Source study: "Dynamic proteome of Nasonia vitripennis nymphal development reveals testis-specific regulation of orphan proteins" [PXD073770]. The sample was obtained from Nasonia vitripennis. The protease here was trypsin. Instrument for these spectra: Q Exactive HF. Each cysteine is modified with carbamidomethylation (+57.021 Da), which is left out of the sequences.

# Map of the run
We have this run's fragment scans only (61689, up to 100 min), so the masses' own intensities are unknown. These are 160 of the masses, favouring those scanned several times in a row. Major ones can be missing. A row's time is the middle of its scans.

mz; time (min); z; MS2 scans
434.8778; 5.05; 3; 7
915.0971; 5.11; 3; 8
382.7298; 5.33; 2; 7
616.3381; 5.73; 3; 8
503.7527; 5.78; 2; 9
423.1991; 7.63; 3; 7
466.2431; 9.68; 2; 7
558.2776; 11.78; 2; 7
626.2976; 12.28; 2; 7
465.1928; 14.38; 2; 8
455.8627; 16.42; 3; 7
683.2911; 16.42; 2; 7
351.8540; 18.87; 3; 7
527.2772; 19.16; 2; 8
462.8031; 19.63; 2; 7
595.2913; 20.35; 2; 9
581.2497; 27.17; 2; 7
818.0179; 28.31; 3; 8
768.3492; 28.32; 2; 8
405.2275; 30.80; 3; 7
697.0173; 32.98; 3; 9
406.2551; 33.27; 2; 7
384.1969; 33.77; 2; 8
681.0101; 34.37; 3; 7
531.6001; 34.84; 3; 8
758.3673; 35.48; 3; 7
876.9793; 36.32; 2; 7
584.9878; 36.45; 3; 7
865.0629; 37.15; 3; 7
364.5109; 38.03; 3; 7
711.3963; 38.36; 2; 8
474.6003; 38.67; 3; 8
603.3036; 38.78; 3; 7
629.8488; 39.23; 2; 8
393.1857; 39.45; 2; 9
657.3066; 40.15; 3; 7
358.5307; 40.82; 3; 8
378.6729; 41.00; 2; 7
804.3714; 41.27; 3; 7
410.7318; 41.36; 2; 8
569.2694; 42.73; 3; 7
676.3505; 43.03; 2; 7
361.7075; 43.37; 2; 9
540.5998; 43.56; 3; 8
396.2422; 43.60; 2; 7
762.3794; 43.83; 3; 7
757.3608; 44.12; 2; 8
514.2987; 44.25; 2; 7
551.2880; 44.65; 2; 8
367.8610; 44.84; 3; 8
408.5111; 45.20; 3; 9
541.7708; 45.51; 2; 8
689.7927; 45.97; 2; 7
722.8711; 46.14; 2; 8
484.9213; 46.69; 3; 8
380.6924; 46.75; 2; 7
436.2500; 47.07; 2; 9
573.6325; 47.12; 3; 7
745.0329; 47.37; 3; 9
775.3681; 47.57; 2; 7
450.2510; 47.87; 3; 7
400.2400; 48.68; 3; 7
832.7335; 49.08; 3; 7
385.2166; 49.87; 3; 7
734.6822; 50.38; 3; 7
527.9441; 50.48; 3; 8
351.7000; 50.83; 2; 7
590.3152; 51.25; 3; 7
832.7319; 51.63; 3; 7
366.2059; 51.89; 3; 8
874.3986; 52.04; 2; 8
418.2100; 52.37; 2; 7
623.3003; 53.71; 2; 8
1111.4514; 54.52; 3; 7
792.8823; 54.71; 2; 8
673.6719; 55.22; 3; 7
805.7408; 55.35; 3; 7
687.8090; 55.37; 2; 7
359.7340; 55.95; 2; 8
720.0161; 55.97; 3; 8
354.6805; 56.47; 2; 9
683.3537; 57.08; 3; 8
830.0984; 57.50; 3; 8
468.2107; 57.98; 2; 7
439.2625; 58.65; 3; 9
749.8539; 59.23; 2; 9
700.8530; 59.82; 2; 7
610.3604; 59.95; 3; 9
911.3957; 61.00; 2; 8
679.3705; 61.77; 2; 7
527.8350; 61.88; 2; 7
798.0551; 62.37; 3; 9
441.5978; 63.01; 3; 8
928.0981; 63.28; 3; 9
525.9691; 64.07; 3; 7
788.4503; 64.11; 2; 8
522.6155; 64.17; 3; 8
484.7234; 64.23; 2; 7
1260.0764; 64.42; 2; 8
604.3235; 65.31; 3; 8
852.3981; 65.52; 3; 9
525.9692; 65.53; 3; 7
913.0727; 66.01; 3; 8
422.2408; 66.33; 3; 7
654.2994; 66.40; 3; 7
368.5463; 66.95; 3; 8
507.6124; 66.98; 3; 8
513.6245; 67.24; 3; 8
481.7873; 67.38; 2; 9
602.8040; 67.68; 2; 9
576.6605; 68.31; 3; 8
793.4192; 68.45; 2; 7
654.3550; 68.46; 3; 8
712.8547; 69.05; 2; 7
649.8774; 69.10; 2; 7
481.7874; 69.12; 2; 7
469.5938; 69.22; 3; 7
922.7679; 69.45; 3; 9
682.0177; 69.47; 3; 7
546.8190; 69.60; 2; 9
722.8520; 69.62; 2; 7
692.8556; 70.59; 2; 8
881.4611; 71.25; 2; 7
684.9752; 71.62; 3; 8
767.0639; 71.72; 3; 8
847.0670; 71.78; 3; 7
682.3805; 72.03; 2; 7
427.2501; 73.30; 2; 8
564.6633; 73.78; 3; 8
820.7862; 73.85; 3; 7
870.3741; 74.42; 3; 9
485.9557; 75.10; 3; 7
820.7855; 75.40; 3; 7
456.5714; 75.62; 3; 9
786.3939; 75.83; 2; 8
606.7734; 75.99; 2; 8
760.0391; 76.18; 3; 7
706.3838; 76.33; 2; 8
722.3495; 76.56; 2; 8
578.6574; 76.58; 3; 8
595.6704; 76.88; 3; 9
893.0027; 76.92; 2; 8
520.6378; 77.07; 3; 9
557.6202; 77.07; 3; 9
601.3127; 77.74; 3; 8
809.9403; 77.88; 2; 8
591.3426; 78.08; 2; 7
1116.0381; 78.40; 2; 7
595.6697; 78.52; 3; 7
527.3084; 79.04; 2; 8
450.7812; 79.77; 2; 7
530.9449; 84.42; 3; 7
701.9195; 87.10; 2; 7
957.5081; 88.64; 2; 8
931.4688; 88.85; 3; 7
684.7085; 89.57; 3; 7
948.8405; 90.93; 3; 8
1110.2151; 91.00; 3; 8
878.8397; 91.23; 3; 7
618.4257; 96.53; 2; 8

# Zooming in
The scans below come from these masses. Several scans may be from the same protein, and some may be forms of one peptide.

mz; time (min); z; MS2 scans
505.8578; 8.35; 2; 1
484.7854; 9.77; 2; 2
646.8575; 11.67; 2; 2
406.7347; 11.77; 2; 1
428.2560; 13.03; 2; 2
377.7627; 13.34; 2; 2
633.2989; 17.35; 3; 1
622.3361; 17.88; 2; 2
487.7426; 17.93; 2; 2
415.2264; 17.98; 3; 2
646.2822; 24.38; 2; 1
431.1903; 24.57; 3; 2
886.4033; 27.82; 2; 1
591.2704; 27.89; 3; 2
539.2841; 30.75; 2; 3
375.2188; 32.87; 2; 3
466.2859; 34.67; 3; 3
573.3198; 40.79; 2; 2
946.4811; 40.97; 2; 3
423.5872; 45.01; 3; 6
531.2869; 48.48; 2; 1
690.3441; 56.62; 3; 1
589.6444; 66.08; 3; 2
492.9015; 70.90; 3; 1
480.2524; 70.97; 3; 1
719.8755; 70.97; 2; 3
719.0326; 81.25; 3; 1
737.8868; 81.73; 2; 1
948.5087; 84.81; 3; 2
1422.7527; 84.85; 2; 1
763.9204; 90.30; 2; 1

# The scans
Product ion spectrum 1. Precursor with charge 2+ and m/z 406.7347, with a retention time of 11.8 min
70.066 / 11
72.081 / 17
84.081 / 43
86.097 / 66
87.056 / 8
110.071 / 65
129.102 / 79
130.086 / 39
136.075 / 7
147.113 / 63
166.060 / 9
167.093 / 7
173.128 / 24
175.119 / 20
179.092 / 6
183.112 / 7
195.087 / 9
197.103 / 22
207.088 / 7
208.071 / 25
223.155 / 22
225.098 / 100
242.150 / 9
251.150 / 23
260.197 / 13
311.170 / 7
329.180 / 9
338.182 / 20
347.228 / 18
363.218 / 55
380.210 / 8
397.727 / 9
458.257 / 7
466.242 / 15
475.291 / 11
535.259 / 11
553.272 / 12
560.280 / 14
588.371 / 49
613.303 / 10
Peptide candidates:
#1 SHLQSLK: 0.99
From: Staphylococcal nuclease domain-containing protein 1 (A0A7M7H6T8)
Labelled peaks:
84.08: imm. K-NH3
86.10: imm. L/I
110.07: imm. H
129.10: y_1-H2O
130.09: y_1-NH3
147.11: y_1
197.10: a_2
207.09: b_2-H2O
223.16: int. HL-CO
225.10: b_2
242.15: int. LQ
251.15: int. HL
260.20: y_2
311.17: int. LQS-H2O
329.18: int. LQS
338.18: b_3
347.23: y_3
363.22: y_6++
397.73: p-H2O++
458.26: y_4-NH3
466.24: b_4
475.29: y_4
535.26: b_5-H2O
553.27: b_5
588.37: y_5

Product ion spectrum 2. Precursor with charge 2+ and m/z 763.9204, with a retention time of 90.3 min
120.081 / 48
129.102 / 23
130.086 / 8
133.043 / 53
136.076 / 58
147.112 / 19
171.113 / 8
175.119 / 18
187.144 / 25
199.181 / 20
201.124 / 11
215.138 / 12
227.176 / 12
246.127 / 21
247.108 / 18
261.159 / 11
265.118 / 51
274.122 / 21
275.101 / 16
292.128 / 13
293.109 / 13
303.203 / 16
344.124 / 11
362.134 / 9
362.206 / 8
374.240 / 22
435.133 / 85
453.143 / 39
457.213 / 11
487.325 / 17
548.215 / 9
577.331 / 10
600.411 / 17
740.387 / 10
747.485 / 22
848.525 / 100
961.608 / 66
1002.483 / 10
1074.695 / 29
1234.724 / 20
Peptide candidates:
#1 EYCLITFLLAGVK: 0.99
From: Staphylococcal nuclease domain-containing protein 1 (A0A7M7H6T8)
Labelled peaks:
120.08: imm. F
129.10: y_1-H2O
130.09: y_1-NH3
133.04: imm. C(cam)
136.08: imm. Y
147.11: y_1
187.14: int. IT-CO
199.18: int. LI-CO
215.14: int. IT
227.18: int. LI
246.13: int. CL-CO
261.16: int. FL
265.12: a_2
274.12: int. CL
275.10: b_2-H2O
293.11: b_2
303.20: y_3
362.21: int. ITF
374.24: y_4
435.13: b_3-H2O
453.14: b_3
487.33: y_5
548.22: b_4-H2O
600.41: y_6
747.49: y_7
848.53: y_8
961.61: y_9
1074.70: y_10
1234.72: y_11

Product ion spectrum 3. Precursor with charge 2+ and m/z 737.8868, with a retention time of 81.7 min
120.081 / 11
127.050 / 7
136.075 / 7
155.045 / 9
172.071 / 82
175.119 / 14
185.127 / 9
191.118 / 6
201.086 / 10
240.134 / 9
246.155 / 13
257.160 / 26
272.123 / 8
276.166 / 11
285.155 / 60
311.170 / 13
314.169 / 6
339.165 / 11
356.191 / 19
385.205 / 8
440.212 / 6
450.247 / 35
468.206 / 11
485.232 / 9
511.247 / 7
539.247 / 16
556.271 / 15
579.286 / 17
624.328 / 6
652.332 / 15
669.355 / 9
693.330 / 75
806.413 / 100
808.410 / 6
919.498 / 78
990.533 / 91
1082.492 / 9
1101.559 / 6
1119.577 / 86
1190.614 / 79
Peptide candidates:
#1 GNIAEALLNEGFAR: 0.99
From: Staphylococcal nuclease domain-containing protein 1 (A0A7M7H6T8)
Labelled peaks:
120.08: imm. F
155.05: b_2-NH3
172.07: b_2
175.12: y_1
185.13: int. IA
201.09: int. AE
246.16: y_2
257.16: a_3
272.12: int. AEA
285.16: b_3
314.17: int. IAE
339.17: b_4-NH3
356.19: b_4
385.21: int. IAEA
450.25: y_4
468.21: b_5-NH3
485.23: b_5
539.25: b_6-NH3
556.27: b_6
579.29: y_5
652.33: b_7-NH3
669.36: b_7
693.33: y_6
806.41: y_7
919.50: y_8
990.53: y_9
1101.56: y_10-H2O
1119.58: y_10
1190.61: y_11

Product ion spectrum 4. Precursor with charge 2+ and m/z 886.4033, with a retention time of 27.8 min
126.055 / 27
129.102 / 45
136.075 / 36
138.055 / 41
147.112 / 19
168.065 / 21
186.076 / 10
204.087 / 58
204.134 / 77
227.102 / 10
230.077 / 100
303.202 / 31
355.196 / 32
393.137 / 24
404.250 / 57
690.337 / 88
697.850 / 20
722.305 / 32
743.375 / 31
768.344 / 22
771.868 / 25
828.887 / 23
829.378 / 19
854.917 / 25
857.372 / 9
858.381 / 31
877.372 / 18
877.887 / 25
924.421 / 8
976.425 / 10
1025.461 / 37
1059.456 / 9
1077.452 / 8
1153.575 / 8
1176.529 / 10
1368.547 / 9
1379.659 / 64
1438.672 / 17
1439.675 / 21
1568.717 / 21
Peptide candidates:
#1 DNYPEKTCCTVTVGK: 0.99
From: Staphylococcal nuclease domain-containing protein 1 (A0A7M7H6T8)
Labelled peaks:
129.10: y_1-H2O
136.08: imm. Y
147.11: y_1
204.13: y_2
227.10: int. PE
230.08: b_2
303.20: y_3
355.20: int. PEK
393.14: b_3
404.25: y_4
690.34: y_12++
771.87: y_13++
828.89: y_14++
877.89: p-NH3++
924.42: y_8
1025.46: y_9
1153.58: y_10
1368.55: b_11
1379.66: y_12

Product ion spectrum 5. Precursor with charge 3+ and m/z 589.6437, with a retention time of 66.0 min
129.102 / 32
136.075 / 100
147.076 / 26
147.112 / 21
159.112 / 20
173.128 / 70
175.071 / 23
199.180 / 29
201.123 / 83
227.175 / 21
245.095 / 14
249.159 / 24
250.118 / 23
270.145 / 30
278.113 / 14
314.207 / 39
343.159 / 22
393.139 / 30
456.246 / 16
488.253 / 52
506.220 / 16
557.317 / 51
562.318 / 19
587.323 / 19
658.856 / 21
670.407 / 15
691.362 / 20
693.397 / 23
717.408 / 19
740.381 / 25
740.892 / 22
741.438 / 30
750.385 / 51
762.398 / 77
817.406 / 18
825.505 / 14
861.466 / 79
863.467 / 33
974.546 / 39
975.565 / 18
Peptide candidates:
#1 SSLYNDLLVAESKAEK: 0.99
From: Staphylococcal nuclease domain-containing protein 1 (A0A7M7H6T8)
Labelled peaks:
129.10: y_1-H2O
136.08: imm. Y
147.08: a_2
147.11: y_1
175.07: b_2
270.15: b_3-H2O
343.16: int. NDL
393.14: int. YND
456.25: int. NDLL
506.22: int. LYND
562.32: y_5
658.86: y_12++
691.36: y_6
740.38: y_13++
762.40: y_7
861.47: y_8
974.55: y_9
Further peaks fit a co-eluting peptide: SIIIYVPM(ox)PK, charge 2, m/z 588.84; its peaks: b_2 201.12, b_3 314.21, y_4 488.25, y_5 587.32, y_6 750.39, y_7 863.47

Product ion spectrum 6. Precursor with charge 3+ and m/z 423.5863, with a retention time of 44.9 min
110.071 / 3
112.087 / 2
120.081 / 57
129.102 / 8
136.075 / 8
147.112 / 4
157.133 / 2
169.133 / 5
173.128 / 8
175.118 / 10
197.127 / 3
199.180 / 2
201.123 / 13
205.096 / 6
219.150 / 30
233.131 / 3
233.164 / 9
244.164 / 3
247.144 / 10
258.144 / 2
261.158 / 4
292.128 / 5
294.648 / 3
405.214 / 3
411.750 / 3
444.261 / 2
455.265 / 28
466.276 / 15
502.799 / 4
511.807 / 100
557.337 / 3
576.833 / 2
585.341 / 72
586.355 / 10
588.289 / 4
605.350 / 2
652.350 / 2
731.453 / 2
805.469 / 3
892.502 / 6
Peptide candidates:
#1 VFLSSIRPPPR: 0.99
From: Staphylococcal nuclease domain-containing protein 1 (A0A7M7H6T8)
Labelled peaks:
112.09: imm. R-NH3
120.08: imm. F
173.13: int. LS-CO
175.12: y_1
201.12: int. LS
219.15: a_2
233.16: int. FL-CO
247.14: b_2
261.16: int. FL
411.75: y_7++
455.27: y_8++
466.28: y_4
502.80: y_9-H2O++
511.81: y_9++
576.83: y_10-NH3++
585.34: y_10++
605.35: y_5-NH3
805.47: y_7-NH3
892.50: y_8-NH3

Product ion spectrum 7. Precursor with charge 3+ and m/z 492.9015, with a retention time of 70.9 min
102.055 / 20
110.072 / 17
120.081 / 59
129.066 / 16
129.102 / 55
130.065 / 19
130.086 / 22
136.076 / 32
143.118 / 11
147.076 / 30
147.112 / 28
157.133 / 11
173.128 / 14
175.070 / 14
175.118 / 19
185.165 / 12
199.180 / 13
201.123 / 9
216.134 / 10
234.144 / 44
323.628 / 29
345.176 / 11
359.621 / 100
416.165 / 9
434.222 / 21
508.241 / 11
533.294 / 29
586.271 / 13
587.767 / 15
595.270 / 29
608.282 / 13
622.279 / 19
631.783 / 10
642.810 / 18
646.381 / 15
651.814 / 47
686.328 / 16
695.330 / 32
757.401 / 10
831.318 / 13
Against scan 5, the neutral mass is about 290.23 Da lighter. Recurring here: scan 5's b_2 and y_1. Moved by the same mass, divided by the ion's charge: that scan's y_13++ to 595.27 (y_10++ here).
Peptide candidates:
#1 SSLYNDLLVAESK with a calcium ion in place of two protons (+37.947 Da) (unlocalised): 0.90
From: Staphylococcal nuclease domain-containing protein 1 (A0A7M7H6T8)
Labelled peaks:
102.06: imm. E
129.10: y_1-H2O
130.09: y_1-NH3
136.08: imm. Y
147.08: a_2
147.11: y_1
173.13: int. SL-CO
175.07: b_2
201.12: int. SL
216.13: y_2-H2O
234.14: y_2
345.18: y_3-H2O
434.22: y_4
533.29: y_5
586.27: y_10-H2O++
595.27: y_10++
642.81: y_11-H2O++
646.38: y_6
651.81: y_11++
686.33: y_12-H2O++
695.33: y_12++
831.32: b_7

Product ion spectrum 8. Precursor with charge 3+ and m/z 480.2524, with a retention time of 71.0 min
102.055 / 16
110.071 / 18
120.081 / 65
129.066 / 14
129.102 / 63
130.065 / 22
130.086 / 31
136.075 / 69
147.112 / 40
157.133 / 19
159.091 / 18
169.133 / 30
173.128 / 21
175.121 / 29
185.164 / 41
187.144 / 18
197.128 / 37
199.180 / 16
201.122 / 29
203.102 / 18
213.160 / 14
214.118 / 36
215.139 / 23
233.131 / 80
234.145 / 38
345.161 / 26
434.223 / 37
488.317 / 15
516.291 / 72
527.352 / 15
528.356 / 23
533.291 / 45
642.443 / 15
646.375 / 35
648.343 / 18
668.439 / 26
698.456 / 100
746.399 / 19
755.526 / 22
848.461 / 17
Compared with scan 7, the neutral mass is about 37.95 Da lighter. Shared peaks include that scan's y_1, y_2, y_4, y_5 and y_6.
Peptide candidates:
#1 SSLYNDLLVAESK: 0.90
From: Staphylococcal nuclease domain-containing protein 1 (A0A7M7H6T8)
Labelled peaks:
102.06: imm. E
129.10: y_1-H2O
130.09: y_1-NH3
136.08: imm. Y
147.11: y_1
234.15: y_2
434.22: y_4
533.29: y_5
646.38: y_6

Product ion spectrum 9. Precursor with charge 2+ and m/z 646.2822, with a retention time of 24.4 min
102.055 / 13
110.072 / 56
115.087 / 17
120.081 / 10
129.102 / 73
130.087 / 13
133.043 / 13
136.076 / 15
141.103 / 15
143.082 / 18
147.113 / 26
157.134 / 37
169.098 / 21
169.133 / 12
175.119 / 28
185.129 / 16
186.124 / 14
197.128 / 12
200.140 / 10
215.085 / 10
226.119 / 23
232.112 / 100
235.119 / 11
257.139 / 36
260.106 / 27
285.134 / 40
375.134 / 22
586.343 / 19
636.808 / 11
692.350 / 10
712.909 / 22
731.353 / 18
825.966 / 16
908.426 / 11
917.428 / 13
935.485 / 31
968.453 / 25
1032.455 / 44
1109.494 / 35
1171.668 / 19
Peptide candidates:
#1 CVDWSM(ox)NHVK: 0.90
From: Staphylococcal nuclease domain-containing protein 1 (A0A7M7H6T8)
Labelled peaks:
110.07: imm. H
129.10: y_1-H2O
130.09: y_1-NH3
133.04: a_1
147.11: y_1
232.11: a_2
260.11: b_2
375.13: b_3
731.35: y_6
917.43: y_7
968.45: y_8-CH4SO
1032.46: y_8

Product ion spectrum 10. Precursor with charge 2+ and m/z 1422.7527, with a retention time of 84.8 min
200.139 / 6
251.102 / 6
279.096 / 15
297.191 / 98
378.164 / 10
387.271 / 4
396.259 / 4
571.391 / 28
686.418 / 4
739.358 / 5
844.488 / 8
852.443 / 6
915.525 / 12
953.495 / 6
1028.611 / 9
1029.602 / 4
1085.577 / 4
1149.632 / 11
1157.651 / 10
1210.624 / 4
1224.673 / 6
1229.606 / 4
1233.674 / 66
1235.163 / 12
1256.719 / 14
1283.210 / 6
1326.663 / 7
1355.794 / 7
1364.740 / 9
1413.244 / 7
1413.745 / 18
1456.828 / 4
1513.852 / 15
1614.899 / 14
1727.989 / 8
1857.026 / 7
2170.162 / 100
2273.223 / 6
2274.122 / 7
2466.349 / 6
Peptide candidates:
#1 DYVPAKPSEELTGTVVEIASADAIIVR with an M+1 precursor: 0.99
From: Staphylococcal nuclease domain-containing protein 1 (A0A7M7H6T8)
Labelled peaks:
200.14: int. AK
251.10: a_2
279.10: b_2
297.19: int. PAK
378.16: b_3
387.27: y_3
396.26: int. VPAK
571.39: y_5
686.42: y_6
844.49: y_8
915.53: y_9
1028.61: y_10
1085.58: y_21++
1149.63: y_22++
1157.65: y_11
1224.67: y_24-H2O++
1229.61: b_11
1233.67: y_24++
1256.72: y_12
1283.21: y_25++
1355.79: y_13
1364.74: y_26++
1413.24: p-H2O++
1413.75: p-NH3++
1456.83: y_14
1513.85: y_15
1614.90: y_16
1727.99: y_17
1857.03: y_18
2170.16: y_21
2466.35: y_24

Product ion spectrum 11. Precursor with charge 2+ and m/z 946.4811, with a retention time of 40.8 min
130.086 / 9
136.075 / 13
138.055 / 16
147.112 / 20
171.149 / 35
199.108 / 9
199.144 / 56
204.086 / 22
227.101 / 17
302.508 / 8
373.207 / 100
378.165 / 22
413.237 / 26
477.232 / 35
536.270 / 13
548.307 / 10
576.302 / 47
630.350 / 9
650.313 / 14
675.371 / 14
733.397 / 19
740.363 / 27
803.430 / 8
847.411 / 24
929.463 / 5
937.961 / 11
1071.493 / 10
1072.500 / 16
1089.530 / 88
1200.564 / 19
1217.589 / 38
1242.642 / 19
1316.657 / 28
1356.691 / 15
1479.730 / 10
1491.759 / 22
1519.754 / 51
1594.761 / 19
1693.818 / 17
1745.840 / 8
Peptide candidates:
#1 VVVDYVQPARDNYPEK: 0.99
From: Staphylococcal nuclease domain-containing protein 1 (A0A7M7H6T8)
Labelled peaks:
130.09: y_1-NH3
136.08: imm. Y
147.11: y_1
171.15: a_2
199.11: int. PE-CO
199.14: b_2
227.10: int. PE
373.21: y_3
378.17: int. VDY
413.24: b_4
477.23: int. VVDY
536.27: y_4
548.31: a_5
576.30: b_5
650.31: y_5
675.37: b_6
740.36: y_12++
803.43: b_7
847.41: y_14++
937.96: p-NH3++
1072.50: y_9-NH3
1089.53: y_9
1200.56: y_10-NH3
1217.59: y_10
1242.64: b_11
1316.66: y_11
1356.69: b_12
1479.73: y_12
1491.76: a_13
1519.75: b_13
1594.76: y_13
1693.82: y_14
1745.84: b_15

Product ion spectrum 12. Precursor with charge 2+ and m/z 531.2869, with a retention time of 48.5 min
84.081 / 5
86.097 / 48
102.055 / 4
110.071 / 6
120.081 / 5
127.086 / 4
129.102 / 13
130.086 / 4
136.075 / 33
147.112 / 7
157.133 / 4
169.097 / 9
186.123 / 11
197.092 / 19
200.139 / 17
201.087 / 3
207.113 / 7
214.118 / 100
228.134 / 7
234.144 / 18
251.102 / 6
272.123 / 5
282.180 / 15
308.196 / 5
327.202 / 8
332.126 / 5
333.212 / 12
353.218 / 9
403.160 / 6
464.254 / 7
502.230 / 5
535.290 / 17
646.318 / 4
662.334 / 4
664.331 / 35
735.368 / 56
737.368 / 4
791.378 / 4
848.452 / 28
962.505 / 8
Peptide candidates:
#1 VNIAEAMVSK: 0.99
From: Staphylococcal nuclease domain-containing protein 1 (A0A7M7H6T8)
Labelled peaks:
84.08: imm. K-NH3
86.10: imm. L/I
102.06: imm. E
129.10: y_1-H2O
130.09: y_1-NH3
147.11: y_1
186.12: a_2
197.09: b_2-NH3
200.14: int. NI-CO
201.09: int. AE
214.12: b_2
228.13: int. NI
234.14: y_2
272.12: int. AEA
327.20: b_3
332.13: int. EAM
333.21: y_3
403.16: int. AEAM
464.25: y_4
535.29: y_5
646.32: y_6-H2O
664.33: y_6
735.37: y_7
848.45: y_8

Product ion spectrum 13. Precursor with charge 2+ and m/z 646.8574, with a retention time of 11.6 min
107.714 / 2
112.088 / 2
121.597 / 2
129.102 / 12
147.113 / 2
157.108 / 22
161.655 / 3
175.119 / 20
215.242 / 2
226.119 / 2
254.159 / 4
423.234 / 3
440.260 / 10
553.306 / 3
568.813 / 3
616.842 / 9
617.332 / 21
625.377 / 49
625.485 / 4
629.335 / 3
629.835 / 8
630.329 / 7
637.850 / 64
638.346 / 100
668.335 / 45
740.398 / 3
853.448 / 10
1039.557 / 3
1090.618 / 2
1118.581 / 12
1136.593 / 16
Peptide candidates:
#1 RPLGEDGKPPAR: 0.99
From: Staphylococcal nuclease domain-containing protein 1 (A0A7M7H6T8)
Labelled peaks:
112.09: imm. R-NH3
157.11: y_1-H2O
175.12: y_1
254.16: b_2
423.23: y_4-NH3
440.26: y_4
553.31: b_5
568.81: y_11++
625.38: y_6
637.85: p-H2O++
638.35: p-NH3++
668.34: b_6
740.40: y_7
853.45: b_8
1039.56: y_10
1118.58: b_11
1136.59: y_11

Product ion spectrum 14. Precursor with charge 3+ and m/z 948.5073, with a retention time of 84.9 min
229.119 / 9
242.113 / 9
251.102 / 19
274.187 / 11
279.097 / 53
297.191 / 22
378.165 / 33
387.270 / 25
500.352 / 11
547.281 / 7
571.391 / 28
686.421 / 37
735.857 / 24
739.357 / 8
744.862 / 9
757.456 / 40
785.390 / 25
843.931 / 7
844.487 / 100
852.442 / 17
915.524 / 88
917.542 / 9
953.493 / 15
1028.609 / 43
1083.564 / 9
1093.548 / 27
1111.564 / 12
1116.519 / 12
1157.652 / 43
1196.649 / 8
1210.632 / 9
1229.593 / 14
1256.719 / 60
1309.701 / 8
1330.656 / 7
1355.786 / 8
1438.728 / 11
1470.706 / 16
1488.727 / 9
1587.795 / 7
Peptide candidates:
#1 DYVPAKPSEELTGTVVEIASADAIIVR: 0.99
From: Staphylococcal nuclease domain-containing protein 1 (A0A7M7H6T8)
Labelled peaks:
229.12: int. VE
251.10: a_2
274.19: y_2
279.10: b_2
297.19: int. PAK
378.17: b_3
387.27: y_3
500.35: y_4
571.39: y_5
686.42: y_6
735.86: b_14-H2O++
744.86: b_14++
757.46: y_7
785.39: b_15-H2O++
843.93: b_16++
844.49: y_8
915.52: y_9
1028.61: y_10
1116.52: b_10
1157.65: y_11
1229.59: b_11
1256.72: y_12
1330.66: b_12
1355.79: y_13
1470.71: b_14-H2O
1488.73: b_14
1587.80: b_15

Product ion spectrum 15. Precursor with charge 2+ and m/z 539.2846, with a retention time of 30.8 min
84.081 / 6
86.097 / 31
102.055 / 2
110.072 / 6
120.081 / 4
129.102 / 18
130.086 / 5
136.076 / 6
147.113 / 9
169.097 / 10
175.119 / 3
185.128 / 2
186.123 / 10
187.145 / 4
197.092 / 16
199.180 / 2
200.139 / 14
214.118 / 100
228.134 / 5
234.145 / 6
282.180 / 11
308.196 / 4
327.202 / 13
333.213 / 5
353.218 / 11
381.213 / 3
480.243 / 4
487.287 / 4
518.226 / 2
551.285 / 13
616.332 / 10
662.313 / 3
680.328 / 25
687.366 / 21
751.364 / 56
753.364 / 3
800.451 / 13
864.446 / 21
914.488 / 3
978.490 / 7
Relative to scan 12, this peptide measures about 16.00 Da heavier. The peaks in common include that scan's b_2, b_3, y_1, y_2 and y_3. Shifted by that mass: that scan's y_4 to 480.24, y_5 to 551.29, y_6 to 680.33, y_7 to 751.36, y_8 to 864.45.
Peptide candidates:
#1 VNIAEAM(ox)VSK: 0.99
From: Staphylococcal nuclease domain-containing protein 1 (A0A7M7H6T8)
Labelled peaks:
84.08: imm. K-NH3
86.10: imm. L/I
102.06: imm. E
129.10: y_1-H2O
130.09: y_1-NH3
147.11: y_1
185.13: int. IA
186.12: a_2
197.09: b_2-NH3
200.14: int. NI-CO
214.12: b_2
228.13: int. NI
234.15: y_2
327.20: b_3
333.21: y_3
381.21: b_4-NH3
480.24: y_4
487.29: y_5-CH4SO
551.29: y_5
616.33: y_6-CH4SO
662.31: y_6-H2O
680.33: y_6
687.37: y_7-CH4SO
751.36: y_7
800.45: y_8-CH4SO
864.45: y_8
914.49: y_9-CH4SO
978.49: y_9

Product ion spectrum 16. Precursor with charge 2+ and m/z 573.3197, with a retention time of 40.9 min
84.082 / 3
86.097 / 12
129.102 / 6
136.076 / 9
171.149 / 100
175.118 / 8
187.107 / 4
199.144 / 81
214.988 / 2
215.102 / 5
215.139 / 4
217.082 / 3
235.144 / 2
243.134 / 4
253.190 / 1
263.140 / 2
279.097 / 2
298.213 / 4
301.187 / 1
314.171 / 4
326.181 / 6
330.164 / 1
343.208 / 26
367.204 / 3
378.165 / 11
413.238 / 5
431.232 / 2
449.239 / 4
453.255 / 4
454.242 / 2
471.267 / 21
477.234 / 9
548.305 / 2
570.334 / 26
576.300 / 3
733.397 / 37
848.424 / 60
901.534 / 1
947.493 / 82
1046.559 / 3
Compared with scan 11, the neutral mass is about 746.32 Da lighter. Shared peaks include scan 11's b_2, b_4 and b_5. Moved by the same mass, divided by the ion's charge: scan 11's y_9 to 343.21 (y_3 here), y_10 to 471.27 (y_4 here), y_11 to 570.33 (y_5 here), y_12 to 733.40 (y_6 here), y_12++ to 367.20 (y_6++ here).
Peptide candidates:
#1 VVVDYVQPAR: 0.99
From: Staphylococcal nuclease domain-containing protein 1 (A0A7M7H6T8)
Labelled peaks:
136.08: imm. Y
171.15: a_2
175.12: y_1
187.11: int. VD-CO
199.14: b_2
215.10: int. VD
235.14: int. YV-CO
263.14: int. YV
279.10: int. DY
298.21: b_3
314.17: int. VVD
326.18: y_3-NH3
343.21: y_3
367.20: y_6++
378.17: int. VDY
413.24: b_4
453.26: y_4-H2O
454.24: y_4-NH3
471.27: y_4
477.23: int. VVDY
548.31: a_5
570.33: y_5
576.30: b_5
733.40: y_6
848.42: y_7
947.49: y_8
1046.56: y_9

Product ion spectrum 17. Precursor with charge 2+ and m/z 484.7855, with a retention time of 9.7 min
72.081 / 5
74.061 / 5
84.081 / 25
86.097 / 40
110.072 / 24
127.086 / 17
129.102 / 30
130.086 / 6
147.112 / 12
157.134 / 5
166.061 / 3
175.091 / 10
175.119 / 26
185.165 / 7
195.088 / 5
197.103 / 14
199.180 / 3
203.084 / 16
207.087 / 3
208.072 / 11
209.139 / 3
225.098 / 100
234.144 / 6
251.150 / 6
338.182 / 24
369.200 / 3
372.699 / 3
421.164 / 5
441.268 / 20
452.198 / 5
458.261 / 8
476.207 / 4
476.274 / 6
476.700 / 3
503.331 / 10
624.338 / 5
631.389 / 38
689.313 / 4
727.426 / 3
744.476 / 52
Relative to scan 1, the neutral mass is about 156.10 Da heavier. The peaks in common include scan 1's b_2 and b_3. Shifted by that mass, divided by the ion's charge: scan 1's y_3 to 503.33 (y_4 here), y_4 to 631.39 (y_5 here), y_5 to 744.48 (y_6 here), y_6++ to 441.27 (y_7++ here).
Peptide candidates:
#1 SHLQSLKR: 0.99
From: Staphylococcal nuclease domain-containing protein 1 (A0A7M7H6T8)
Labelled peaks:
84.08: imm. K-NH3
86.10: imm. L/I
110.07: imm. H
175.12: y_1
197.10: a_2
207.09: b_2-H2O
225.10: b_2
251.15: int. HL
338.18: b_3
441.27: y_7++
476.27: p-NH3++
503.33: y_4
631.39: y_5
744.48: y_6

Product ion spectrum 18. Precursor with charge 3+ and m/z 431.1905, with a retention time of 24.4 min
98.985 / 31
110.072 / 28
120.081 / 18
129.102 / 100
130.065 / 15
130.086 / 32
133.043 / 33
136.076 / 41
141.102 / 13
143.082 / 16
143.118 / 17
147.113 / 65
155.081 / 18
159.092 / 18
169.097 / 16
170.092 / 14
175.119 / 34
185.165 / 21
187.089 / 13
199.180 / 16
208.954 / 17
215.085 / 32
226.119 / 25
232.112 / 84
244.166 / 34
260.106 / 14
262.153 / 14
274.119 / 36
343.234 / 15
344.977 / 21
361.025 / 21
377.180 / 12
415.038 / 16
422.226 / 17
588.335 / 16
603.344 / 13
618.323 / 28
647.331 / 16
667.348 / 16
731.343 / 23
The same neutral mass as scan 9, at another charge and at about the same time. Shared peaks include scan 9's b_2, y_1 and y_6.
Peptide candidates:
#1 CVDWSM(ox)NHVK: 0.90
From: Staphylococcal nuclease domain-containing protein 1 (A0A7M7H6T8)
Labelled peaks:
110.07: imm. H
129.10: y_1-H2O
130.09: y_1-NH3
133.04: a_1
147.11: y_1
159.09: imm. W
232.11: a_2
260.11: b_2
667.35: y_6-CH4SO
731.34: y_6

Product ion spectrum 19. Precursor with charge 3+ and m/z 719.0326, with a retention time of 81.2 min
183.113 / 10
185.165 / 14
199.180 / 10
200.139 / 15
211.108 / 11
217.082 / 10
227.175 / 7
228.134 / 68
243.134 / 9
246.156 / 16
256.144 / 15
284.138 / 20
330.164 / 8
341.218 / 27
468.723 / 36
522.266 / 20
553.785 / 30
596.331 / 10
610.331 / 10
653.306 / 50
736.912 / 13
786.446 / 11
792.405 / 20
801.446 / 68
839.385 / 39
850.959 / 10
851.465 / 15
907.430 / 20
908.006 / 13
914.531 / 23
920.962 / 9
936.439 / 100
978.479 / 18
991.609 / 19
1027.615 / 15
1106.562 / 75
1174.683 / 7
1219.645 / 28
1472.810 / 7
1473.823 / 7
Peptide candidates:
#1 AKDFRPLYDIPWMFEAR: 0.99
From: Staphylococcal nuclease domain-containing protein 1 (A0A7M7H6T8)
Labelled peaks:
183.11: b_2-NH3
200.14: b_2
246.16: y_2
256.14: int. PW-CO
284.14: int. PW
468.72: y_7++
522.27: y_4
553.79: b_9++
610.33: b_10++
653.31: y_5
839.39: y_6
920.96: y_14++
936.44: y_7
978.48: y_15++
1106.56: b_9
1219.65: b_10
Further peaks fit a co-eluting peptide: LNIIEVGGPSFLLPSVQKDK, charge 3, m/z 718.75; its peaks: b_2 228.13, b_3 341.22, y_7 801.45, y_8 914.53, y_9 1027.62, y_10 1174.68, y_14 1472.81

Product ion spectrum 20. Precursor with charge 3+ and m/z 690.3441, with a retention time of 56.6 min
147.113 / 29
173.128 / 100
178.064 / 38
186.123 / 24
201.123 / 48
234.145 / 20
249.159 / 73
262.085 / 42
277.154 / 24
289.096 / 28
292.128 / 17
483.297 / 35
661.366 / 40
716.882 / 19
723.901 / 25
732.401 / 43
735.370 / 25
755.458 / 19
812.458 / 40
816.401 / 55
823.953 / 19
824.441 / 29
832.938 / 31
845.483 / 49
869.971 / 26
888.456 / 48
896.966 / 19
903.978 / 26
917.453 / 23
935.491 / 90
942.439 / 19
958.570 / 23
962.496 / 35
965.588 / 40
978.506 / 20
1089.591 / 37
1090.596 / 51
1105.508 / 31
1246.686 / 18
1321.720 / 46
Peptide candidates:
#1 TCCTVTVGKVNIAEAMVSK with an M+1 precursor: 0.90
From: Staphylococcal nuclease domain-containing protein 1 (A0A7M7H6T8)
Labelled peaks:
147.11: y_1
234.15: y_2
262.09: b_2
723.90: y_14++
735.37: y_7
823.95: y_16++
903.98: y_17++
962.50: y_9
1246.69: y_12

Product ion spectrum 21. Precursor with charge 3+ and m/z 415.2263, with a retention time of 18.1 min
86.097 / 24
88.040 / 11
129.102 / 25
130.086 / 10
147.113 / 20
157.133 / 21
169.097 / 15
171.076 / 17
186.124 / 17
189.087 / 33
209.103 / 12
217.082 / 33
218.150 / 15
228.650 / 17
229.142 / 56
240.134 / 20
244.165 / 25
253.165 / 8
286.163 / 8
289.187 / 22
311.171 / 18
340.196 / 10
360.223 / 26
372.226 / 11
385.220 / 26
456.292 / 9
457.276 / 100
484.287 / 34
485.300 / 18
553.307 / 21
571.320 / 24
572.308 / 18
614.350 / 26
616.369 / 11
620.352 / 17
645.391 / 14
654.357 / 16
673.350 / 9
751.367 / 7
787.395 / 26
Peptide candidates:
#1 IRDVSTDPAAAK: 0.99
From: Staphylococcal nuclease domain-containing protein 1 (A0A7M7H6T8)
Labelled peaks:
86.10: imm. L/I
88.04: imm. D
129.10: y_1-H2O
130.09: y_1-NH3
147.11: y_1
169.10: int. PA
171.08: int. ST-H2O
189.09: int. ST
217.08: int. TD
218.15: y_2
229.14: y_5++
240.13: int. PAA
253.17: b_2-NH3
286.16: b_5++
289.19: y_3
311.17: int. PAAA
360.22: y_4
385.22: b_3
456.29: a_4
457.28: y_5
484.29: b_4
553.31: b_5-H2O
571.32: b_5
572.31: y_6
654.36: b_6-H2O
673.35: y_7
787.40: b_7

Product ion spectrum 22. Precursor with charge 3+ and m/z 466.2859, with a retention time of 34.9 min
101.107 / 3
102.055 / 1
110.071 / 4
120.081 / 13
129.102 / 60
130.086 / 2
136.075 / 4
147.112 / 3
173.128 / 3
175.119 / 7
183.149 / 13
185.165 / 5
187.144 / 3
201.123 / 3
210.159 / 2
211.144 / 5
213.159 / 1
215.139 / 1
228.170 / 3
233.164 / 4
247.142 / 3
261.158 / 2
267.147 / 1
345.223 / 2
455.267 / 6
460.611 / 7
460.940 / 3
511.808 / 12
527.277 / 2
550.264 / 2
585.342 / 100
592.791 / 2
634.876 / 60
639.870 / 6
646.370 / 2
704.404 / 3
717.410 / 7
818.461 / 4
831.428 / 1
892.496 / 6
Relative to scan 6, this peptide measures about 128.10 Da heavier. The peaks in common include that scan's y_1, y_8++, y_9++ and y_10++.
Peptide candidates:
#1 KVFLSSIRPPPR: 0.90
From: Staphylococcal nuclease domain-containing protein 1 (A0A7M7H6T8)
Labelled peaks:
101.11: a_1
120.08: imm. F
173.13: int. LS-CO
175.12: y_1
201.12: int. LS
210.16: b_2-H2O
211.14: b_2-NH3
228.17: b_2
233.16: int. FL-CO
247.14: int. VF
261.16: int. FL
455.27: y_8++
460.61: p-NH3+++
511.81: y_9++
585.34: y_10++
634.88: y_11++
892.50: y_8-NH3

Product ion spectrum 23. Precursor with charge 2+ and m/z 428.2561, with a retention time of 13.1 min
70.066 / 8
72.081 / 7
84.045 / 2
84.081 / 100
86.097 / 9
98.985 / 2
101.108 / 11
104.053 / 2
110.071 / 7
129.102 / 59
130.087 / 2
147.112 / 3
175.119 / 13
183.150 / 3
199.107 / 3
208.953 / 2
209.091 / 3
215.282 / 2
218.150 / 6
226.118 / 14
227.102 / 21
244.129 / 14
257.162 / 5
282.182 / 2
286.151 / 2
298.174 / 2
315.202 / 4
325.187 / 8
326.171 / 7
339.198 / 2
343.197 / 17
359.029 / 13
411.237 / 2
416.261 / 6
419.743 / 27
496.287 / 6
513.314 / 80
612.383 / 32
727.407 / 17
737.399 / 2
Peptide candidates:
#1 KDVPLQR: 0.99
From: Staphylococcal nuclease domain-containing protein 1 (A0A7M7H6T8)
Labelled peaks:
70.07: imm. P
72.08: imm. V
84.05: imm. Q-NH3
84.08: imm. K-NH3
86.10: imm. L/I
101.11: a_1
175.12: y_1
226.12: b_2-H2O
227.10: b_2-NH3
244.13: b_2
257.16: y_4++
286.15: y_2-NH3
315.20: a_3
325.19: b_3-H2O
326.17: b_3-NH3
343.20: b_3
416.26: y_3
419.74: p-NH3++
496.29: y_4-NH3
513.31: y_4
612.38: y_5
727.41: y_6

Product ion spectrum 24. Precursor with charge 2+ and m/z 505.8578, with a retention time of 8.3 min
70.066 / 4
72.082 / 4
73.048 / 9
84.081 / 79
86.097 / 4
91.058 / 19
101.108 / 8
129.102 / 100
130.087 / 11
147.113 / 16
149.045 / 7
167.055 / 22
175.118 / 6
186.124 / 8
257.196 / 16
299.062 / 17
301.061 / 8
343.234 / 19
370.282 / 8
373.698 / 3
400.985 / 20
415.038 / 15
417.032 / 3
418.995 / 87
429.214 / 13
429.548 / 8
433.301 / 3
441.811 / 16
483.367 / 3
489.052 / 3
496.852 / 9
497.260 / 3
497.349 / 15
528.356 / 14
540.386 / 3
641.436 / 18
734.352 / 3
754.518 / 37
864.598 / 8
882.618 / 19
Peptide candidates:
#1 KKLIGKPVK: 0.99
From: Staphylococcal nuclease domain-containing protein 1 (A0A7M7H6T8)
Labelled peaks:
70.07: imm. P
72.08: imm. V
84.08: imm. K-NH3
86.10: imm. L/I
101.11: a_1
129.10: y_1-H2O
130.09: y_1-NH3
147.11: y_1
257.20: b_2
343.23: y_3
370.28: b_3
433.30: y_8-NH3++
441.81: y_8++
483.37: b_4
496.85: p-H2O++
497.35: p-NH3++
528.36: y_5
540.39: b_5
641.44: y_6
754.52: y_7
864.60: b_8
882.62: y_8

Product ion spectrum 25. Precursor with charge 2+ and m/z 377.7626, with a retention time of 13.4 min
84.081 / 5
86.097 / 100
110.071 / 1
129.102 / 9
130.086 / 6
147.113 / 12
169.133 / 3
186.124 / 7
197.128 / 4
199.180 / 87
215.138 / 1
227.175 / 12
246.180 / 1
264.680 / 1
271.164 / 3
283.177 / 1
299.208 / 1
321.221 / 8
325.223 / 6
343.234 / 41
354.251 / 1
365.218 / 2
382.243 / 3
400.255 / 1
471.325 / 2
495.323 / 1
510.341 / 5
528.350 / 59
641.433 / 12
Relative to scan 24, this peptide measures about 256.19 Da lighter. Shared peaks include scan 24's y_1, y_3, y_5 and y_6. Moved by the same mass: scan 24's b_4 to 227.18 (b_2 here).
Peptide candidates:
#1 LIGKPVK: 0.99
From: Staphylococcal nuclease domain-containing protein 1 (A0A7M7H6T8)
Labelled peaks:
84.08: imm. K-NH3
86.10: imm. L/I
129.10: y_1-H2O
130.09: y_1-NH3
147.11: y_1
169.13: int. PV-CO
186.12: int. GK
197.13: int. PV
199.18: a_2
227.18: b_2
246.18: y_2
264.68: y_5++
283.18: int. GKP
299.21: int. IGK
321.22: y_6++
325.22: y_3-H2O
343.23: y_3
382.24: int. GKPV
471.33: y_4
528.35: y_5
641.43: y_6

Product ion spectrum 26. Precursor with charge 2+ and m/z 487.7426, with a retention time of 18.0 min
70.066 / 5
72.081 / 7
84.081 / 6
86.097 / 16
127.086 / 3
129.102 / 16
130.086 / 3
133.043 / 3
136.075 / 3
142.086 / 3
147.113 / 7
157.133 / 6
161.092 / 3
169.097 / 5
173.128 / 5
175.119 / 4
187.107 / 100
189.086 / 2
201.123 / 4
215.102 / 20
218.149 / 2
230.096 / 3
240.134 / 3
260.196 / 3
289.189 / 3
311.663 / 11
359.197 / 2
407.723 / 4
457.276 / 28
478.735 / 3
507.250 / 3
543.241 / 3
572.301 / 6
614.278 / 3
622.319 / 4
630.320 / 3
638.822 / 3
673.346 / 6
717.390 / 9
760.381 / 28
Compared with scan 21, this peptide measures about 269.19 Da lighter. Recurring here: that scan's y_1, y_2, y_3, y_5, y_6 and y_7. Shifted by that mass: scan 21's b_4 to 215.10 (b_2 here).
Peptide candidates:
#1 DVSTDPAAAK: 0.99
From: Staphylococcal nuclease domain-containing protein 1 (A0A7M7H6T8)
Labelled peaks:
70.07: imm. P
72.08: imm. V
84.08: imm. K-NH3
129.10: y_1-H2O
130.09: y_1-NH3
147.11: y_1
161.09: int. ST-CO
169.10: int. PA
187.11: a_2
189.09: int. ST
201.12: y_2-NH3
215.10: b_2
218.15: y_2
240.13: int. PAA
289.19: y_3
457.28: y_5
478.74: p-H2O++
572.30: y_6
673.35: y_7
760.38: y_8

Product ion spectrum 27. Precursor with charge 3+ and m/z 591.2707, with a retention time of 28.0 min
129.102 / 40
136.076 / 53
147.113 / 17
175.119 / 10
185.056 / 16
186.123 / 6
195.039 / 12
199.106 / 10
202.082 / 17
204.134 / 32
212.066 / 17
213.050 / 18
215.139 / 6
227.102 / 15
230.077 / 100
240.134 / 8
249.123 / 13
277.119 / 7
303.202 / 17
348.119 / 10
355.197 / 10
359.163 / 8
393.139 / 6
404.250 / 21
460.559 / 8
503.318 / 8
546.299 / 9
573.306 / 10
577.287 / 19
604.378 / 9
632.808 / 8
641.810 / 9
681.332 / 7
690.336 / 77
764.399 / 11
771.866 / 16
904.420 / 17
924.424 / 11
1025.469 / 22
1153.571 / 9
Same neutral mass as scan 4, in a different charge state and at about the same time. Shared peaks include scan 4's y_2, y_3, y_4, y_8, y_9, y_10, y_12++ and y_13++.
Peptide candidates:
#1 DNYPEKTCCTVTVGK: 0.99
From: Staphylococcal nuclease domain-containing protein 1 (A0A7M7H6T8)
Labelled peaks:
129.10: y_1-H2O
136.08: imm. Y
147.11: y_1
186.12: y_2-H2O
199.11: int. PE-CO
202.08: a_2
204.13: y_2
212.07: b_2-H2O
213.05: b_2-NH3
227.10: int. PE
230.08: b_2
303.20: y_3
355.20: int. PEK
393.14: b_3
404.25: y_4
460.56: y_12+++
503.32: y_5
577.29: y_10++
632.81: y_11-H2O++
641.81: y_11++
681.33: y_12-H2O++
690.34: y_12++
764.40: y_7
771.87: y_13++
924.42: y_8
1025.47: y_9
1153.57: y_10

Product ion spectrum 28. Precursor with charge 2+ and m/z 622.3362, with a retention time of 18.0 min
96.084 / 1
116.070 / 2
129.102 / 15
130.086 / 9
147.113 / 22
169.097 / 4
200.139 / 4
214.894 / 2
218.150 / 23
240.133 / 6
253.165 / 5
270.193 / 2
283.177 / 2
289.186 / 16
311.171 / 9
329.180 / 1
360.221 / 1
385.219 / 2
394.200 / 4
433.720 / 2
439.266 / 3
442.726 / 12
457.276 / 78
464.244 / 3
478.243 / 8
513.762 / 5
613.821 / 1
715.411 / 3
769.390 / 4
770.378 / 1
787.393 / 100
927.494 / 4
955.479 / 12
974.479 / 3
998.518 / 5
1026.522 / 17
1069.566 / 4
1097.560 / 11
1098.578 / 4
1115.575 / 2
Same neutral mass as scan 21, in a different charge state and at about the same time. Shared peaks include that scan's b_3, b_7, y_1, y_2, y_3, y_4 and y_5.
Peptide candidates:
#1 IRDVSTDPAAAK: 0.99
From: Staphylococcal nuclease domain-containing protein 1 (A0A7M7H6T8)
Labelled peaks:
129.10: y_1-H2O
130.09: y_1-NH3
147.11: y_1
169.10: int. PA
200.14: y_2-H2O
218.15: y_2
240.13: int. PAA
253.17: b_2-NH3
270.19: b_2
289.19: y_3
311.17: int. PAAA
360.22: y_4
385.22: b_3
394.20: b_7++
433.72: b_8-H2O++
442.73: b_8++
457.28: y_5
478.24: b_9++
513.76: b_10++
613.82: p-NH3++
769.39: b_7-H2O
787.39: b_7
927.49: a_9
955.48: b_9
974.48: y_10
998.52: a_10
1026.52: b_10
1069.57: a_11
1097.56: b_11

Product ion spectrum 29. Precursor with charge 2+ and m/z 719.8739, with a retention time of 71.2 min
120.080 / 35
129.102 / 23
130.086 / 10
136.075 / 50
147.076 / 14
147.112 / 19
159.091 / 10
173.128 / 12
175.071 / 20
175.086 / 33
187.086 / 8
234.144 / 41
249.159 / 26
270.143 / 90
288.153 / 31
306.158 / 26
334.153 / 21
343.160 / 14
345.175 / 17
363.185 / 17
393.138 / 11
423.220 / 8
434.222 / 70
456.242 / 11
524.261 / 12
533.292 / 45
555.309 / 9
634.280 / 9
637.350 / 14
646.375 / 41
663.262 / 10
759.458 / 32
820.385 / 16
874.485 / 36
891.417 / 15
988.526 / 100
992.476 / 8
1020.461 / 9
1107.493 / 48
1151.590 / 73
The same neutral mass as scan 8, in a different charge state and at about the same time. Recurring here: that scan's y_1, y_2, y_4, y_5 and y_6.
Peptide candidates:
#1 SSLYNDLLVAESK: 0.99
From: Staphylococcal nuclease domain-containing protein 1 (A0A7M7H6T8)
Labelled peaks:
129.10: y_1-H2O
130.09: y_1-NH3
136.08: imm. Y
147.08: a_2
147.11: y_1
175.07: b_2
234.14: y_2
270.14: b_3-H2O
288.15: b_3
343.16: int. NDL
345.18: y_3-H2O
363.19: y_3
393.14: int. YND
434.22: y_4
456.24: int. NDLL
533.29: y_5
646.38: y_6
663.26: b_6-NH3
759.46: y_7
874.49: y_8
988.53: y_9
1151.59: y_10
Further peaks fit a co-eluting peptide: FWSEASVDDWAK, charge 2, m/z 720.83; its peaks: b_2 334.15, y_5 634.28, y_7 820.39, y_8 891.42, y_9 1020.46, y_10 1107.49

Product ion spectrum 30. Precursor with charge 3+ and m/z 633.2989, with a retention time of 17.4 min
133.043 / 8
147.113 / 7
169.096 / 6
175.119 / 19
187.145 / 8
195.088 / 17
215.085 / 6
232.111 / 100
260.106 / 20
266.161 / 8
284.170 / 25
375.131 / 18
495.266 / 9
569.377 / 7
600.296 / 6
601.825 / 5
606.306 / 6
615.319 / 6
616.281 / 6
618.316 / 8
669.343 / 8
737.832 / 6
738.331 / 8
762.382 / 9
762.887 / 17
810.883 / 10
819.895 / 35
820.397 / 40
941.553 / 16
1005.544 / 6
Against scan 9, this peptide measures about 606.33 Da heavier. The peaks in common include scan 9's b_2, b_3 and y_1.
Peptide candidates:
#1 CVDWSMNHVKNDKHK: 0.90
From: Staphylococcal nuclease domain-containing protein 1 (A0A7M7H6T8)
Labelled peaks:
133.04: a_1
147.11: y_1
232.11: a_2
260.11: b_2
266.16: y_2-H2O
284.17: y_2
375.13: b_3
669.34: y_11++
762.38: y_12++
762.89: y_12++ isotope
810.88: y_13-H2O++
819.90: y_13++
820.40: y_13++ isotope
1005.54: y_8

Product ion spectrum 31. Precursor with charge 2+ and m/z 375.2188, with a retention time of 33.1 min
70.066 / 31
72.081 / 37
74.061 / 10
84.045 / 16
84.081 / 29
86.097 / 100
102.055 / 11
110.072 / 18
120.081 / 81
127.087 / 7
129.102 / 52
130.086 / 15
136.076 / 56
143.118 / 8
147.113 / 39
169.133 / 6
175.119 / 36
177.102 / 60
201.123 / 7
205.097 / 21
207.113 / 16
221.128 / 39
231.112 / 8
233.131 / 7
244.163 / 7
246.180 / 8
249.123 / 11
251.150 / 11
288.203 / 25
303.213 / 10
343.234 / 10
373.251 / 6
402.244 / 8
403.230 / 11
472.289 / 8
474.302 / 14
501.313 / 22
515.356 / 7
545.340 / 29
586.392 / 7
Peptide candidates:
#1 GFATVVR: 0.98
From: Staphylococcal nuclease domain-containing protein 1 (A0A7M7H6T8)
Labelled peaks:
72.08: imm. V
74.06: imm. T
120.08: imm. F
175.12: y_1
177.10: a_2
205.10: b_2
373.25: y_3
474.30: y_4
545.34: y_5

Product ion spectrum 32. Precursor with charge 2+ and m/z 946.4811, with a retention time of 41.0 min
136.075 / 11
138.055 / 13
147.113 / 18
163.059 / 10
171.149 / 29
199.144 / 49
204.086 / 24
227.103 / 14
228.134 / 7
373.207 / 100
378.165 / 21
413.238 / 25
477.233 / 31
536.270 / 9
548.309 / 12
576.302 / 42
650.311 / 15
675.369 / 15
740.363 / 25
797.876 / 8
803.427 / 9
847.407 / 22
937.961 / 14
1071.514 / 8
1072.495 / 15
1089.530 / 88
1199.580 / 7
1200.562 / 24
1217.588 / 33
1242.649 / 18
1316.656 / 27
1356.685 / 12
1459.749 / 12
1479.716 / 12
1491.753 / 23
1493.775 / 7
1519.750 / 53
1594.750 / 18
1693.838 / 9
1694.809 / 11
Same precursor as scan 11 and at about the same time. Shared peaks include scan 11's y_5, y_9, y_10, y_11, y_12, y_12++, y_13 and y_14++.
Peptide candidates:
#1 VVVDYVQPARDNYPEK: 0.99
From: Staphylococcal nuclease domain-containing protein 1 (A0A7M7H6T8)
Labelled peaks:
136.08: imm. Y
147.11: y_1
171.15: a_2
199.14: b_2
227.10: int. PE
228.13: int. VQ
373.21: y_3
378.17: int. VDY
413.24: b_4
477.23: int. VVDY
536.27: y_4
548.31: a_5
576.30: b_5
650.31: y_5
675.37: b_6
740.36: y_12++
797.88: y_13++
803.43: b_7
847.41: y_14++
937.96: p-NH3++
1071.51: y_9-H2O
1072.50: y_9-NH3
1089.53: y_9
1199.58: y_10-H2O
1200.56: y_10-NH3
1217.59: y_10
1242.65: b_11
1316.66: y_11
1356.69: b_12
1479.72: y_12
1491.75: a_13
1519.75: b_13
1594.75: y_13

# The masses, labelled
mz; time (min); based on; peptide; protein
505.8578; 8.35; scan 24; KKLIGKPVK; Staphylococcal nuclease domain-containing protein 1 (A0A7M7H6T8)
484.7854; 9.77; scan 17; SHLQSLKR; Staphylococcal nuclease domain-containing protein 1 (A0A7M7H6T8)
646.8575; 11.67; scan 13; RPLGEDGKPPAR; Staphylococcal nuclease domain-containing protein 1 (A0A7M7H6T8)
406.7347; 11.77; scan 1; SHLQSLK; Staphylococcal nuclease domain-containing protein 1 (A0A7M7H6T8)
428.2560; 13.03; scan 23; KDVPLQR; Staphylococcal nuclease domain-containing protein 1 (A0A7M7H6T8)
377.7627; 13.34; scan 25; LIGKPVK; Staphylococcal nuclease domain-containing protein 1 (A0A7M7H6T8)
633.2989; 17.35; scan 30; CVDWSMNHVKNDKHK; Staphylococcal nuclease domain-containing protein 1 (A0A7M7H6T8)
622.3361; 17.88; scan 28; IRDVSTDPAAAK; Staphylococcal nuclease domain-containing protein 1 (A0A7M7H6T8)
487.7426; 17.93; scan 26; DVSTDPAAAK; Staphylococcal nuclease domain-containing protein 1 (A0A7M7H6T8)
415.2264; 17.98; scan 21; IRDVSTDPAAAK; Staphylococcal nuclease domain-containing protein 1 (A0A7M7H6T8)
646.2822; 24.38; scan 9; CVDWSM(ox)NHVK; Staphylococcal nuclease domain-containing protein 1 (A0A7M7H6T8)
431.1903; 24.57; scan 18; CVDWSM(ox)NHVK; Staphylococcal nuclease domain-containing protein 1 (A0A7M7H6T8)
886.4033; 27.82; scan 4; DNYPEKTCCTVTVGK; Staphylococcal nuclease domain-containing protein 1 (A0A7M7H6T8)
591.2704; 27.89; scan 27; DNYPEKTCCTVTVGK; Staphylococcal nuclease domain-containing protein 1 (A0A7M7H6T8)
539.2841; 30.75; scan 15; VNIAEAM(ox)VSK; Staphylococcal nuclease domain-containing protein 1 (A0A7M7H6T8)
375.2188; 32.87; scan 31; GFATVVR; Staphylococcal nuclease domain-containing protein 1 (A0A7M7H6T8)
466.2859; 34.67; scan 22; KVFLSSIRPPPR; Staphylococcal nuclease domain-containing protein 1 (A0A7M7H6T8)
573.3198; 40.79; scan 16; VVVDYVQPAR; Staphylococcal nuclease domain-containing protein 1 (A0A7M7H6T8)
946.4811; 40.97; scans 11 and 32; VVVDYVQPARDNYPEK; Staphylococcal nuclease domain-containing protein 1 (A0A7M7H6T8)
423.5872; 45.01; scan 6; VFLSSIRPPPR; Staphylococcal nuclease domain-containing protein 1 (A0A7M7H6T8)
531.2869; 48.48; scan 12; VNIAEAMVSK; Staphylococcal nuclease domain-containing protein 1 (A0A7M7H6T8)
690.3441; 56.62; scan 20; TCCTVTVGKVNIAEAMVSK with an M+1 precursor; Staphylococcal nuclease domain-containing protein 1 (A0A7M7H6T8)
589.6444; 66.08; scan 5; SSLYNDLLVAESKAEK; Staphylococcal nuclease domain-containing protein 1 (A0A7M7H6T8)
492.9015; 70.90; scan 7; SSLYNDLLVAESK + a calcium ion in place of two protons (+37.947 Da) (site open); Staphylococcal nuclease domain-containing protein 1 (A0A7M7H6T8)
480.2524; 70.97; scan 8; SSLYNDLLVAESK; Staphylococcal nuclease domain-containing protein 1 (A0A7M7H6T8)
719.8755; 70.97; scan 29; SSLYNDLLVAESK; Staphylococcal nuclease domain-containing protein 1 (A0A7M7H6T8)
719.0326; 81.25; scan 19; AKDFRPLYDIPWMFEAR; Staphylococcal nuclease domain-containing protein 1 (A0A7M7H6T8)
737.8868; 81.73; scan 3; GNIAEALLNEGFAR; Staphylococcal nuclease domain-containing protein 1 (A0A7M7H6T8)
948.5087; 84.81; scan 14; DYVPAKPSEELTGTVVEIASADAIIVR; Staphylococcal nuclease domain-containing protein 1 (A0A7M7H6T8)
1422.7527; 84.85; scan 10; DYVPAKPSEELTGTVVEIASADAIIVR with an M+1 precursor; Staphylococcal nuclease domain-containing protein 1 (A0A7M7H6T8)
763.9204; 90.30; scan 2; EYCLITFLLAGVK; Staphylococcal nuclease domain-containing protein 1 (A0A7M7H6T8)

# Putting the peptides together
- Scans 1, 2, 3, 4, 5, 6, 7, 8, 9, 10, 11, 12, 13, 14, 15, 16, 17, 18, 19, 20, 21, 22, 23, 24, 25, 26, 27, 28, 29, 30, 31 and 32: 24 peptides of Staphylococcal nuclease domain-containing protein 1 (A0A7M7H6T8). These scans cover residues 278-306, 324-350, 358-369, 372-400, 405-455, 464-479, 488-514 and 538-550 of its 905 residues.